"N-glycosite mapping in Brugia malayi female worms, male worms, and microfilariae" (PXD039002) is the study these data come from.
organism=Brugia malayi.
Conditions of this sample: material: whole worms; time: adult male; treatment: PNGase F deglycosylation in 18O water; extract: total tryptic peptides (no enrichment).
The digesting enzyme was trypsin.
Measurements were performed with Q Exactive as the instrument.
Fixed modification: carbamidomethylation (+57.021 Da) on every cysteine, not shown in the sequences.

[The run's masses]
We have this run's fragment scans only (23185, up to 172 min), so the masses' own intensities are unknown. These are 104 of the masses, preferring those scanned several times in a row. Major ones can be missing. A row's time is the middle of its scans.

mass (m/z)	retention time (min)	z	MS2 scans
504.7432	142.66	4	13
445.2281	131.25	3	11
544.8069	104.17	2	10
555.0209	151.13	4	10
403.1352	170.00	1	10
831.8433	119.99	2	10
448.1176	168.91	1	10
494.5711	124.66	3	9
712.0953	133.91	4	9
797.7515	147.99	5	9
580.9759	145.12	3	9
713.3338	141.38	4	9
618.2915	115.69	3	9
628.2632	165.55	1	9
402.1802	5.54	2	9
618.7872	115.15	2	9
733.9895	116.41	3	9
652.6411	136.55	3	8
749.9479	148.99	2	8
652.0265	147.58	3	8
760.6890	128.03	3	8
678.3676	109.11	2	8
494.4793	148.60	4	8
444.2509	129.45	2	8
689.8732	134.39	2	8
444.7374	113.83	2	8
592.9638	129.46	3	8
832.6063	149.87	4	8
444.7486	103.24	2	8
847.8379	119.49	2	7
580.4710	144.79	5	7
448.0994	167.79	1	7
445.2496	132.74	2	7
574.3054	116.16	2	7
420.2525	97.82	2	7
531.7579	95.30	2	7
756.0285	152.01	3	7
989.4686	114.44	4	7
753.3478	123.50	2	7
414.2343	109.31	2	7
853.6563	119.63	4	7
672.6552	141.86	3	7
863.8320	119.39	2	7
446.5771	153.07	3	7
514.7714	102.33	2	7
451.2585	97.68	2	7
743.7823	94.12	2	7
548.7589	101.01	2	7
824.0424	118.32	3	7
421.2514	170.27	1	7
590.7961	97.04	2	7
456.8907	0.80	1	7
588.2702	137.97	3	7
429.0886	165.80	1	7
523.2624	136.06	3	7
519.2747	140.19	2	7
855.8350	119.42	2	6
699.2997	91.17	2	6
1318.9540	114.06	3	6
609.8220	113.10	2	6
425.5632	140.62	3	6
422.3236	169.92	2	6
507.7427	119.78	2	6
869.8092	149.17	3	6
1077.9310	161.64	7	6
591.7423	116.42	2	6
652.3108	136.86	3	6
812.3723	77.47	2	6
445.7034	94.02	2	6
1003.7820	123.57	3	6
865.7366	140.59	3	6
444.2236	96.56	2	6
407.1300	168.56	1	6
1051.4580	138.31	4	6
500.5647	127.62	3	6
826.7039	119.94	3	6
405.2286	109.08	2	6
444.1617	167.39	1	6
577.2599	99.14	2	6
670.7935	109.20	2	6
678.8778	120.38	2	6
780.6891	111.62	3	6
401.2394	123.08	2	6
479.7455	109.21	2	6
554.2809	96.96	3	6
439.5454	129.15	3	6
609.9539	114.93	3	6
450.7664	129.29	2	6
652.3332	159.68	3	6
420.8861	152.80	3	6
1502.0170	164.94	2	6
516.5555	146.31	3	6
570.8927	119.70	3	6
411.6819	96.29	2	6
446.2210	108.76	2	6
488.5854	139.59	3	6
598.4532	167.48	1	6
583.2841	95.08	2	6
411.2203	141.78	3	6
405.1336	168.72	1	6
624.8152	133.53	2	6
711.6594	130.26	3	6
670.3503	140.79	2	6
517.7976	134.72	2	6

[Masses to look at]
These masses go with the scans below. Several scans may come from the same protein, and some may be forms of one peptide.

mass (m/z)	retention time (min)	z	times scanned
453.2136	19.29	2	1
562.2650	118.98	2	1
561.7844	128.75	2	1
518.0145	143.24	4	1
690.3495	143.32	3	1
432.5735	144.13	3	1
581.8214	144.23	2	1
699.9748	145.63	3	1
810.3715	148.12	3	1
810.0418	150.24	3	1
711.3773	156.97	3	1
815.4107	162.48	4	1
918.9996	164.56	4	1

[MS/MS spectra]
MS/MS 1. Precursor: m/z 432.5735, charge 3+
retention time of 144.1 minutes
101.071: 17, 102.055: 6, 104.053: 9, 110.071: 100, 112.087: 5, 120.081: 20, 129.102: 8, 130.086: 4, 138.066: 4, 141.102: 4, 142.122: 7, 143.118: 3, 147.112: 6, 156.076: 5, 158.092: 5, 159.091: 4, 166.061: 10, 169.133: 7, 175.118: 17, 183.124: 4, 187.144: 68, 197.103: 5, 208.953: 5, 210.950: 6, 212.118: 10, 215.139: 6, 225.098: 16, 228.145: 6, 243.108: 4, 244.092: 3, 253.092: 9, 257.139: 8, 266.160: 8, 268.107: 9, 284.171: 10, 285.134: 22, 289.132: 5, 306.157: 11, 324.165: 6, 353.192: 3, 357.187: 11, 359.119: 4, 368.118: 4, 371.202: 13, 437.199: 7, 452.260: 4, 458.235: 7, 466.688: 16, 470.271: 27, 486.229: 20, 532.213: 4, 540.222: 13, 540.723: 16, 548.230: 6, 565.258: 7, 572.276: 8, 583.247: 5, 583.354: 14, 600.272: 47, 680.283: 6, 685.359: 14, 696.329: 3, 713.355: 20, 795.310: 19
Call: RAEENLIVSHK 99%
Source protein: Glutamate--cysteine ligase (bma-gcs-1, A0A158T1F1)
Identified fragments:
147.112: y1
284.171: y2
371.202: y3
470.271: y4
583.354: y5
228.145: b2
357.187: b3
486.229: b4
600.272: b5
713.355: b6
129.102: y1-18
130.086: y1-17
266.160: y2-18
353.192: y3-18
452.260: y4-18
583.247: b5-17
696.329: b6-17
458.235: a4
572.276: a5
685.359: a6
324.165: int VSH
102.055: imm E
110.071: imm H
112.087: imm R-17
Likely co-fragmented peptide: TIFHDDQMMR (3+), giving y1 175.118, b2 215.139, y2 306.157, y3 437.199, y4 565.258, y5 680.283, y6 795.310

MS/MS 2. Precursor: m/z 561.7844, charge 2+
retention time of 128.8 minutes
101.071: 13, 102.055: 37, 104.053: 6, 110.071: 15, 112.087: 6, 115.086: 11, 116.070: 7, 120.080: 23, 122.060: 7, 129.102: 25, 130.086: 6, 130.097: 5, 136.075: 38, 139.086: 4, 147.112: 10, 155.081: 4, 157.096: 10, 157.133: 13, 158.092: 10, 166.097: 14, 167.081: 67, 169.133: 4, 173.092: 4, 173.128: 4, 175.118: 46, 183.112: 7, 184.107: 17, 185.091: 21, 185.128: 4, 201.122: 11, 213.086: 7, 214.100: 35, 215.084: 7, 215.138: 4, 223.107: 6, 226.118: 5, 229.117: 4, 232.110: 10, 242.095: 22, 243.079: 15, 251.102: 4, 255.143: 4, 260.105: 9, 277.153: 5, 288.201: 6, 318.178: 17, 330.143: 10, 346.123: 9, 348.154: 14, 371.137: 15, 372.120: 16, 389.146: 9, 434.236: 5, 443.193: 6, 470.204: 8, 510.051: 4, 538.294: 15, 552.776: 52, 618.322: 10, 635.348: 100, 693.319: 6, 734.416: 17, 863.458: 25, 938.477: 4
Call: QMEVPSYLR 99%
Source protein: BMA-ALP-1 (Bma-alp-1, A0A4E9EU71)
Identified fragments:
175.118: y1
288.201: y2
538.294: y4
635.348: y5
318.178: y5^2
734.416: y6
863.458: y7
260.105: b2
389.146: b3
158.092: y1-17
434.236: y3-17
618.322: y5-17
242.095: b2-18
243.079: b2-17
371.137: b3-18
372.120: b3-17
470.204: b4-18
101.071: a1
232.110: a2
552.776: p-18^2
157.096: int PS-28
167.081: int PS-18
185.091: int PS
201.122: int EV-28
223.107: int SY-28
229.117: int EV
251.102: int SY
277.153: int YL
330.143: int PSY-18
348.154: int PSY
102.055: imm E
104.053: imm M
112.087: imm R-17
136.075: imm Y

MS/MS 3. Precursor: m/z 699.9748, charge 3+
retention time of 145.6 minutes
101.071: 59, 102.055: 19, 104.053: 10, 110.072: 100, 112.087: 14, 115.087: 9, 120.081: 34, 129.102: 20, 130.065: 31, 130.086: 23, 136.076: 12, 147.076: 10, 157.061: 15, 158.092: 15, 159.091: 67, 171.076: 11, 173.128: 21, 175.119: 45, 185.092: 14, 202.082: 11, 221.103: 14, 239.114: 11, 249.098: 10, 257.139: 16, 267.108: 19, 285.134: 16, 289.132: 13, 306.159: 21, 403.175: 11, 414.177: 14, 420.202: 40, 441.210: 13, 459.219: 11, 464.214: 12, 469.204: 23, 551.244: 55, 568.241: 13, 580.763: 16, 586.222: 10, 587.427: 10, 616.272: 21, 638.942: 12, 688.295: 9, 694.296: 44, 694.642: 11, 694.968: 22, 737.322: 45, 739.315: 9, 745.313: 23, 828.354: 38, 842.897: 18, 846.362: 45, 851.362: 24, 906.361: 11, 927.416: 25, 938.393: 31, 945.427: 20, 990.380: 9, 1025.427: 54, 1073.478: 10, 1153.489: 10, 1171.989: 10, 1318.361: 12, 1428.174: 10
Call: TTEHFETVQSSNWMNMR 99%
Source protein: Glutamate--cysteine ligase (bma-gcs-1, A0A158T1F1)
Identified fragments:
175.119: y1
306.159: y2
420.202: y3
551.244: y4
737.322: y5
851.362: y6
938.393: y7
1025.427: y8
1153.489: y9
469.204: b4
616.272: b5
745.313: b6
846.362: b7
945.427: b8
1073.478: b9
580.763: b10^2
158.092: y1-17
289.132: y2-17
403.175: y3-17
568.241: y9-18^2
185.092: b2-18
828.354: b7-18
927.416: b8-18
464.214: b8-18^2
441.210: a4
694.296: p-17^3
202.082: int SN
239.114: int EH-28
249.098: int EH-18
257.139: int HF-28
267.108: int EH
285.134: int HF
414.177: int EHF
101.071: imm Q
102.055: imm E
104.053: imm M
110.072: imm H
112.087: imm R-17
120.081: imm F
159.091: imm W

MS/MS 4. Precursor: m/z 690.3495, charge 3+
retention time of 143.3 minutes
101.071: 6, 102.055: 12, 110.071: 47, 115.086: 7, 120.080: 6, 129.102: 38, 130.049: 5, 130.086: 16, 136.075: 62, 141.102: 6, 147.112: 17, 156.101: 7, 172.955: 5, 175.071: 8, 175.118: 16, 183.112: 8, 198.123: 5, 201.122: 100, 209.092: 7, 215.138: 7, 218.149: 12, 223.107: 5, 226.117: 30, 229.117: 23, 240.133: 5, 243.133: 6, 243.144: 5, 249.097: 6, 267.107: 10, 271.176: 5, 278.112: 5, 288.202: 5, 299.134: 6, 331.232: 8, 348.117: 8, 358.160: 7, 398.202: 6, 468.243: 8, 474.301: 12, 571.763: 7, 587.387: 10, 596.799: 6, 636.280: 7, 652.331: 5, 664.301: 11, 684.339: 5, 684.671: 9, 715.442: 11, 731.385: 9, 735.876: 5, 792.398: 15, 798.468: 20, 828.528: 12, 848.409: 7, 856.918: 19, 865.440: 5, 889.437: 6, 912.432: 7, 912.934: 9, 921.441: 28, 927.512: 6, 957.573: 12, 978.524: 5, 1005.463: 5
Call: DSYNKPSNVHEPQIELAK 90%
Source protein: BMA-ALP-1 (Bma-alp-1, A0A4E9EU71)
Identified fragments:
147.112: y1
218.149: y2
331.232: y3
798.468: y7
927.512: y8
731.385: y13^2
1005.463: b9
571.763: b10^2
636.280: b11^2
129.102: y1-18
130.086: y1-17
201.122: y2-17
348.117: b3-18
175.071: a2
684.339: p-18^3
684.671: p-17^3
198.123: int PQ-28
215.138: int IE-28
226.117: int PQ
243.133: int IE
243.144: int NK
249.097: int HE-18
267.107: int HE
278.112: int YN
299.134: int PSN
398.202: int PSNV
468.243: int EPQI
664.301: int PSNVHE
101.071: imm Q
102.055: imm E
110.071: imm H
136.075: imm Y
Likely co-fragmented peptide: DLEENNM[Oxidation]NHELQISVLR (3+), giving y1 175.118, b2 229.117, y2 288.202, b3 358.160, y4 474.301, y5 587.387, y6 715.442, y7 828.528, y8 957.573

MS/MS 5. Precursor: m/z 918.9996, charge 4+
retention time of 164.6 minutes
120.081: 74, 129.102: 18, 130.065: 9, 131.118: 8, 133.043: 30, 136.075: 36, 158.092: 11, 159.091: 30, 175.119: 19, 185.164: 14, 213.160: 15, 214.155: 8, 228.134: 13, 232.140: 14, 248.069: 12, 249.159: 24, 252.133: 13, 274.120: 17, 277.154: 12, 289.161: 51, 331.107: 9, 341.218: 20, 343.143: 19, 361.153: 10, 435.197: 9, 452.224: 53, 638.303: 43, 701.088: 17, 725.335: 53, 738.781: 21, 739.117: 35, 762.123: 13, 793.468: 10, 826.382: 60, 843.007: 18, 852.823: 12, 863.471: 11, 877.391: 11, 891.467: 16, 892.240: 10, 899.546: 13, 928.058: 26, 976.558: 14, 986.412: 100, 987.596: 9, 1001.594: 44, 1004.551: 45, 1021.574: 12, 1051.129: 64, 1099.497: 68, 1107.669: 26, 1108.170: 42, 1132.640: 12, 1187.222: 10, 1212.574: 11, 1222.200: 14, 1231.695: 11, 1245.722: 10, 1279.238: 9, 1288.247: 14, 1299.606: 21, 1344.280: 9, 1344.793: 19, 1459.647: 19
Call: YLSSNRGIIKIVQIVLGFVICSLLCTSWYGGR 99%
Source protein: Bm5121 (Bm5121, A0A0I9N4X4)
Identified fragments:
175.119: y1
232.140: y2
289.161: y3
452.224: y4
638.303: y5
725.335: y6
826.382: y7
986.412: y8
1099.497: y9
1212.574: y10
1299.606: y11
1459.647: y12
277.154: b2
891.467: b8
1004.551: b9
1132.640: b10
1245.722: b11
1344.793: b12
793.468: b14^2
843.007: b15^2
899.546: b16^2
928.058: b17^2
1001.594: b18^2
1051.129: b19^2
701.088: b19^3
1107.669: b20^2
738.781: b20^3
1344.280: b24^2
158.092: y1-17
435.197: y4-17
1222.200: b22-18^2
1279.238: b23-17^2
249.159: a2
863.471: a8
976.558: a9
185.164: int IV-28
213.160: int IV
228.134: int VQ
248.069: int CS
274.120: int IC
341.218: int IVQ
343.143: int ICS-18
361.153: int ICS
120.081: imm F
133.043: imm C(cam)
136.075: imm Y
159.091: imm W
739.117: b20^3 13C
1108.170: b20^2 13C

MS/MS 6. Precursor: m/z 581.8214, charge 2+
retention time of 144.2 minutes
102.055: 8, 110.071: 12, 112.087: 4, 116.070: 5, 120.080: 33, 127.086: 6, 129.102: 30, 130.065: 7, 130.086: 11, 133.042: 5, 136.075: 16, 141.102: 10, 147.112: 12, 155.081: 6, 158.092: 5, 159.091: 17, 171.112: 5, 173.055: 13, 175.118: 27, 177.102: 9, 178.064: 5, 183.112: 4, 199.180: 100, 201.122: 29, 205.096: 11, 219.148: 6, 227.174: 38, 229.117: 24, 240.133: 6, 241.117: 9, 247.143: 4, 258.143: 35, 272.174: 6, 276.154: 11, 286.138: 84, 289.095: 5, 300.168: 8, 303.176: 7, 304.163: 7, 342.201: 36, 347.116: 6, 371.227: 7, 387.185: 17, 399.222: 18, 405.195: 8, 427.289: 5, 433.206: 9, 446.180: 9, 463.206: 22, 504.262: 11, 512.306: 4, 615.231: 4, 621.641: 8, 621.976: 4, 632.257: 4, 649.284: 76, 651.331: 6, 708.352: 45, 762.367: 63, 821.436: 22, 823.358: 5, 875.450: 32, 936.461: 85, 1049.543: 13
Call: LLDIGFVEEK 99%
Source protein: BMA-ALP-1 (Bma-alp-1, A0A4E9EU71)
Identified fragments:
147.112: y1
276.154: y2
405.195: y3
504.262: y4
651.331: y5
708.352: y6
821.436: y7
936.461: y8
1049.543: y9
227.174: b2
342.201: b3
512.306: b5
129.102: y1-18
130.086: y1-17
258.143: y2-18
387.185: y3-18
199.180: a2
171.112: int IG
177.102: int GF-28
201.122: int LD-28
205.096: int GF
219.148: int FV-28
229.117: int LD
247.143: int FV
304.163: int GFV
433.206: int DIGF
102.055: imm E
120.080: imm F
Likely co-fragmented peptide: DGLLLWCQR (2+), giving b2 173.055, y1 175.118, b3 286.138, y2 303.176, b4 399.222, y3 463.206, y4 649.284, y5 762.367, y6 875.450

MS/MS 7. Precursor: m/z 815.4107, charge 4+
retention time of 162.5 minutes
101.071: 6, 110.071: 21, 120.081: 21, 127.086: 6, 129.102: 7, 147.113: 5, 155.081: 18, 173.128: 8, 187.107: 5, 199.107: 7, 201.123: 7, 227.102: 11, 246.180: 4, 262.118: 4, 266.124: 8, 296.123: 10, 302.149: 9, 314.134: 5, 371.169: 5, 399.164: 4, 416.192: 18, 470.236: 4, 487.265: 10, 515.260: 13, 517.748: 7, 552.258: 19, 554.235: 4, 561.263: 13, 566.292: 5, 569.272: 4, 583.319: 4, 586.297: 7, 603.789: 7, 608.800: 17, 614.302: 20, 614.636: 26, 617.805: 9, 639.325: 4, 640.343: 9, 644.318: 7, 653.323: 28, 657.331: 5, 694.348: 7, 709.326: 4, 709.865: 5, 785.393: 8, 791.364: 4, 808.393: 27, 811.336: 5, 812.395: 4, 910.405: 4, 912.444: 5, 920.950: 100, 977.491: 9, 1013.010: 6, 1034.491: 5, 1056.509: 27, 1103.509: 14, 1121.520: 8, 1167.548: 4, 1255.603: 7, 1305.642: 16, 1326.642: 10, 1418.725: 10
Call: VSLEHQNPESIAIPGFNVAAQPFGDHQEVK 99%
Source protein: BMA-ALP-1 (Bma-alp-1, A0A4E9EU71)
Identified fragments:
147.113: y1
246.180: y2
640.343: y5
812.395: y7
1056.509: y9
1255.603: y11
1326.642: y12
920.950: y17^2
614.302: y17^3
977.491: y18^2
1013.010: y19^2
785.393: y22^3
187.107: b2
566.292: b5
694.348: b6
808.393: b7
1034.491: b9
517.748: b9^2
1121.520: b10
561.263: b10^2
617.805: b11^2
1305.642: b12
653.323: b12^2
1418.725: b13
709.865: b13^2
129.102: y1-18
1167.548: y10-17
912.444: y17-17^2
791.364: b7-17
1103.509: b10-18
552.258: b10-18^2
608.800: b11-18^2
644.318: b12-18^2
127.086: int PG-28
155.081: int PG
173.128: int SL-28
199.107: int PE-28
201.123: int SL
227.102: int PE
262.118: int FN
266.124: int HQ
296.123: int PES-18
302.149: int PGF
314.134: int PES
416.192: int PGFN
515.260: int PGFNV
554.235: int PFGDH
586.297: int PGFNVA
101.071: imm Q
110.071: imm H
120.081: imm F
614.636: y17^3 13C

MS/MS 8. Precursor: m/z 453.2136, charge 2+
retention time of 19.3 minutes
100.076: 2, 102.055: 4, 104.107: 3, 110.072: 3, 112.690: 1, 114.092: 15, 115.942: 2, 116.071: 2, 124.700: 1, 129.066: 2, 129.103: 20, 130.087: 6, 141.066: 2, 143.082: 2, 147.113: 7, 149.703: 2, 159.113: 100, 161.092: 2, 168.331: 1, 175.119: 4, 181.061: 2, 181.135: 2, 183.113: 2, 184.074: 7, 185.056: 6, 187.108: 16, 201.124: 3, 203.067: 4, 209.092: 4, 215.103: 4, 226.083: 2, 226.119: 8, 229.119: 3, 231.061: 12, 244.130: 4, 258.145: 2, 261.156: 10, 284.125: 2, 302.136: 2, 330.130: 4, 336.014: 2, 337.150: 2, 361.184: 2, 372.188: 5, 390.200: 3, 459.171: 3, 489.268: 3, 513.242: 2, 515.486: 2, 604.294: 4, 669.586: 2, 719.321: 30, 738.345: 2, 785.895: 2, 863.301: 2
Call: SVDDVENK 99%
Source protein: BMA-HID-1 (bma-hid-1, A0A1U7F466)
Identified fragments:
147.113: y1
261.156: y2
390.200: y3
489.268: y4
604.294: y5
719.321: y6
187.108: b2
302.136: b3
129.103: y1-18
130.087: y1-17
244.130: y2-17
372.188: y3-18
284.125: b3-18
159.113: a2
201.124: int VE-28
203.067: int DD-28
215.103: int VD
229.119: int VE
231.061: int DD
330.130: int VDD
459.171: int DDVE
102.055: imm E

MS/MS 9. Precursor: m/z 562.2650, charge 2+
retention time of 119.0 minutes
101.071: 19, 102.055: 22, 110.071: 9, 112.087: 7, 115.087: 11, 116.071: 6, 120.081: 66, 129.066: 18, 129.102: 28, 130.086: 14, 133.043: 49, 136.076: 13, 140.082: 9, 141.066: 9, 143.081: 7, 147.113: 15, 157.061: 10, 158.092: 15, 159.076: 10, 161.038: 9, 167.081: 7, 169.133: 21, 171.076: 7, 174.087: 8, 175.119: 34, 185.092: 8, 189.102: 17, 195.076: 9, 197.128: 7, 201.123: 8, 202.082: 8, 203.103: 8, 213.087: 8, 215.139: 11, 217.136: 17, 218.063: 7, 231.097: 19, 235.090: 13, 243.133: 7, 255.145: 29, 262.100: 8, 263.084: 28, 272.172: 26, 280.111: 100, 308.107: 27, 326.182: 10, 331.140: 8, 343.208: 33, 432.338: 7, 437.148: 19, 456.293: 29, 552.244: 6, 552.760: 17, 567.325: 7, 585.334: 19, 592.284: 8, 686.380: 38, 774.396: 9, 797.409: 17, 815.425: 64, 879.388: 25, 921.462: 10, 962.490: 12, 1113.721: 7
Call: CFETEIAPR via the M+1 peak 99%
Source protein: BMA-ALP-1 (Bma-alp-1, A0A4E9EU71)
Identified fragments:
175.119: y1
272.172: y2
343.208: y3
456.293: y4
585.334: y5
686.380: y6
815.425: y7
962.490: y8
308.107: b2
437.148: b3
158.092: y1-17
255.145: y2-17
326.182: y3-17
567.325: y5-18
797.409: y7-18
133.043: a1
280.111: a2
552.760: p-18^2
203.103: int ET-28
213.087: int ET-18
215.139: int EI-28
231.097: int ET
243.133: int EI
102.055: imm E
112.087: imm R-17
120.081: imm F

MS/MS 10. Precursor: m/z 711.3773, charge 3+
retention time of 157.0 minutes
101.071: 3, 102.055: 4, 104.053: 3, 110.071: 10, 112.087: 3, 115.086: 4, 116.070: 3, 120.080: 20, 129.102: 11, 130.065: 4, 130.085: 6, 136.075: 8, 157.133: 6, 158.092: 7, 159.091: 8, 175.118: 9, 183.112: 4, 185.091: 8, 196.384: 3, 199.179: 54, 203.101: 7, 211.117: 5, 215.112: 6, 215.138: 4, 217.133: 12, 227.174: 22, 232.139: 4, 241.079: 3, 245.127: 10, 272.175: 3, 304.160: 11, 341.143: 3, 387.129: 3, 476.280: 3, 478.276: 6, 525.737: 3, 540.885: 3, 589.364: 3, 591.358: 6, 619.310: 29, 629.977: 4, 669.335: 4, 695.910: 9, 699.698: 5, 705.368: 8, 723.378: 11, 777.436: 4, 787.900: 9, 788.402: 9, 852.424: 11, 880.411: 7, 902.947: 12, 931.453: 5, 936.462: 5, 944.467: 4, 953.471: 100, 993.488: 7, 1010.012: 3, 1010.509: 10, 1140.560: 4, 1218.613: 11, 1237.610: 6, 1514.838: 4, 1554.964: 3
Call: IITTEEARPNETWIFVGR 99%
Source protein: GDP-L-fucose synthase (Bma-ger-1, A0A7I4KKT4)
Identified fragments:
175.118: y1
232.139: y2
478.276: y4
591.358: y5
777.436: y6
1218.613: y10
723.378: y12^2
787.900: y13^2
852.424: y14^2
902.947: y15^2
953.471: y16^2
1010.012: y17^2
227.174: b2
158.092: y1-17
215.112: y2-17
944.467: y16-18^2
669.335: b6-18
1237.610: b11-17
199.179: a2
705.368: p-18^3
185.091: int TT-18
203.101: int TT
215.138: int IT
341.143: int PNE
102.055: imm E
112.087: imm R-17
120.080: imm F
159.091: imm W
788.402: y13^2 13C

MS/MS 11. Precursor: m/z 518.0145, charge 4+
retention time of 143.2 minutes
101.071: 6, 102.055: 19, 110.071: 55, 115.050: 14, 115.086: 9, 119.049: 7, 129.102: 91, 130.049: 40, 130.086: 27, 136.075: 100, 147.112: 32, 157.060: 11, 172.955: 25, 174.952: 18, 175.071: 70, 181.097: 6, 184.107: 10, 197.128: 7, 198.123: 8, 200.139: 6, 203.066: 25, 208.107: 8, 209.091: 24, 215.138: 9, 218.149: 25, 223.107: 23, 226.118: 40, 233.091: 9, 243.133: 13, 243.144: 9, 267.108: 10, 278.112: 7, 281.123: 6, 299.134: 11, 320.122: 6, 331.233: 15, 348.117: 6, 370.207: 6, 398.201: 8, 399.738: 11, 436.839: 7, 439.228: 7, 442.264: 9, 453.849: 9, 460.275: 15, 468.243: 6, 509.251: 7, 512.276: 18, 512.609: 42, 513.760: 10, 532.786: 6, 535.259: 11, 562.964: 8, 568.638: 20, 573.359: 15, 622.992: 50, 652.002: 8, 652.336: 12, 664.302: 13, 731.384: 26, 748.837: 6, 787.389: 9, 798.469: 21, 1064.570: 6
The same neutral mass as scan 4, at another charge and at about the same time. Shared peaks include scan 4's y1, y2, y3, y7 and y13^2.
Call: DSYNKPSNVHEPQIELAK 99%
Source protein: BMA-ALP-1 (Bma-alp-1, A0A4E9EU71)
Identified fragments:
147.112: y1
218.149: y2
331.233: y3
460.275: y4
573.359: y5
798.469: y7
399.738: y7^2
1064.570: y9
532.786: y9^2
731.384: y13^2
568.638: y15^3
622.992: y16^3
652.002: y17^3
203.066: b2
748.837: b13^2
129.102: y1-18
130.086: y1-17
200.139: y2-18
442.264: y4-18
348.117: b3-18
175.071: a2
198.123: int PQ-28
215.138: int IE-28
226.118: int PQ
243.133: int IE
243.144: int NK
267.108: int HE
278.112: int YN
281.123: int PSN-18
299.134: int PSN
398.201: int PSNV
468.243: int EPQI
535.259: int PSNVH
664.302: int PSNVHE
101.071: imm Q
102.055: imm E
110.071: imm H
136.075: imm Y
652.336: y17^3 13C

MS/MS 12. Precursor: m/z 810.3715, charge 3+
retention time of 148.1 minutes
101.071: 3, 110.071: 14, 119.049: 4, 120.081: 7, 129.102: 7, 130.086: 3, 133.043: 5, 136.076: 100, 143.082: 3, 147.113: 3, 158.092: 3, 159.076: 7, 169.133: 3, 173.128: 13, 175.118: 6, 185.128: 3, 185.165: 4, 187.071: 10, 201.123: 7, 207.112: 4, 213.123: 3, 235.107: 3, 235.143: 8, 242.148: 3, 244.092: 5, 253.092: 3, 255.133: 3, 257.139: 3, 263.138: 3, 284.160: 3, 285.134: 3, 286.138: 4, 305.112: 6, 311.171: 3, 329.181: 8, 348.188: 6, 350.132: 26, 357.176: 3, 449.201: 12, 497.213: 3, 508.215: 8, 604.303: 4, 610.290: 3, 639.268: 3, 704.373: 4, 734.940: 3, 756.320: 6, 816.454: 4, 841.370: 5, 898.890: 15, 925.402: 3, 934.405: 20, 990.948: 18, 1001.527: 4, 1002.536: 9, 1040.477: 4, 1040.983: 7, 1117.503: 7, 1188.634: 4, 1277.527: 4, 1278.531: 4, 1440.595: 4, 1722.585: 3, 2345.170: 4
Call: DAYVLAN[Deamidated]GLAYCPDHFICSNK 99%
Source protein: BMA-ALP-1 (Bma-alp-1, A0A4E9EU71)
Identified fragments:
147.113: y1
348.188: y3
508.215: y4
1117.503: y9
1277.527: y10
639.268: y10^2
1440.595: y11
756.320: y12^2
841.370: y14^2
898.890: y15^2
934.405: y16^2
990.948: y17^2
1040.477: y18^2
187.071: b2
350.132: b3
449.201: b4
129.102: y1-18
130.086: y1-17
925.402: y16-18^2
159.076: a2
185.128: int LA
207.112: int AY-28
235.107: int AY
235.143: int YV-28
242.148: int GLA
244.092: int AN[Deamidated]G
253.092: int DH
257.139: int HF-28
263.138: int YV
285.134: int HF
286.138: int N[Deamidated]GL
357.176: int LAN[Deamidated]G
497.213: int PDHF
110.071: imm H
120.081: imm F
133.043: imm C(cam)
136.076: imm Y
1040.983: y18^2 13C
1278.531: y10 13C

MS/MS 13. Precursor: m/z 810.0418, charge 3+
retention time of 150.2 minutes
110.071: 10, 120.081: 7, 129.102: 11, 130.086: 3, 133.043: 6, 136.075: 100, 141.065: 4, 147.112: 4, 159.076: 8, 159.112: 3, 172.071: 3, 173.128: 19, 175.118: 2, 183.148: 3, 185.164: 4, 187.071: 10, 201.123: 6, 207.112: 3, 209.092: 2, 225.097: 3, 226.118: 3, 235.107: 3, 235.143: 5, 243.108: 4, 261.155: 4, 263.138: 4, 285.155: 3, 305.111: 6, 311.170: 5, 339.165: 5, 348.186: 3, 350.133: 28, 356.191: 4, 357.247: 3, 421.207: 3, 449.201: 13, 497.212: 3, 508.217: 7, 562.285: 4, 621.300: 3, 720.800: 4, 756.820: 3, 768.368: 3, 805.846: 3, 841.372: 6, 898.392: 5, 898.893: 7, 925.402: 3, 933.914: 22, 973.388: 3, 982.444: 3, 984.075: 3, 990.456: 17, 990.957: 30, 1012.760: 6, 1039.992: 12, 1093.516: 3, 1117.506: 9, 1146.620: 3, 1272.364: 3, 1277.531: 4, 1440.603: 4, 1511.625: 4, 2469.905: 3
Compared with scan 12, this peptide measures about 0.99 Da lighter. Recurring here: that scan's b4, y1, y3, y4, y9, y10, y11 and y14^2. Moved by the same mass, divided by the ion's charge: that scan's y15^2 to 898.392, y16^2 to 933.914, y17^2 to 990.456, y18^2 to 1039.992.
Call: DAYVLANGLAYCPDHFICSNK 99%
Source protein: BMA-ALP-1 (Bma-alp-1, A0A4E9EU71)
Identified fragments:
147.112: y1
261.155: y2
348.186: y3
508.217: y4
621.300: y5
768.368: y6
1117.506: y9
1277.531: y10
1440.603: y11
720.800: y11^2
1511.625: y12
841.372: y14^2
898.392: y15^2
933.914: y16^2
990.456: y17^2
1039.992: y18^2
187.071: b2
350.133: b3
449.201: b4
562.285: b5
129.102: y1-18
130.086: y1-17
925.402: y16-17^2
159.076: a2
421.207: a4
172.071: int NG
207.112: int AY-28
235.107: int AY
235.143: int YV-28
243.108: int ANG
263.138: int YV
285.155: int NGL
356.191: int LANG
497.212: int PDHF
110.071: imm H
120.081: imm F
133.043: imm C(cam)
136.075: imm Y
898.893: y15^2 13C
990.957: y17^2 13C

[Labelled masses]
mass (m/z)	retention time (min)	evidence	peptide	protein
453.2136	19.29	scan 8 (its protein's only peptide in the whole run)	SVDDVENK	bma-hid-1 (rests on one peptide)
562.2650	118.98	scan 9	CFETEIAPR via the M+1 peak	Bma-alp-1
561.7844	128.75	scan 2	QMEVPSYLR	Bma-alp-1
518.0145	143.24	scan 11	DSYNKPSNVHEPQIELAK	Bma-alp-1
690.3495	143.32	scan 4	DSYNKPSNVHEPQIELAK	Bma-alp-1
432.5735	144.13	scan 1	RAEENLIVSHK	bma-gcs-1
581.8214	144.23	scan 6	LLDIGFVEEK	Bma-alp-1
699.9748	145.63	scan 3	TTEHFETVQSSNWMNMR	bma-gcs-1
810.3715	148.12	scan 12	DAYVLAN[Deamidated]GLAYCPDHFICSNK	Bma-alp-1
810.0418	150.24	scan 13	DAYVLANGLAYCPDHFICSNK	Bma-alp-1
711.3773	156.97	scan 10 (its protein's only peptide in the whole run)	IITTEEARPNETWIFVGR	Bma-ger-1 (rests on one peptide)
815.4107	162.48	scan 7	VSLEHQNPESIAIPGFNVAAQPFGDHQEVK	Bma-alp-1
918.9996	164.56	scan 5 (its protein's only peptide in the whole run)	YLSSNRGIIKIVQIVLGFVICSLLCTSWYGGR	Bm5121 (A0A0I9N4X4) (rests on one peptide)

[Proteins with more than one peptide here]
- Scans 1 and 3: 2 peptides of Glutamate--cysteine ligase (bma-gcs-1, A0A158T1F1). These scans cover residues 401-417 and 639-649 of its 652 residues.
- Scans 2, 4, 6, 7, 9, 11, 12 and 13: 6 peptides of BMA-ALP-1 (Bma-alp-1, A0A4E9EU71). These scans cover residues 128-157, 194-202, 393-410, 434-454, 460-469 and 477-485 of its 615 residues.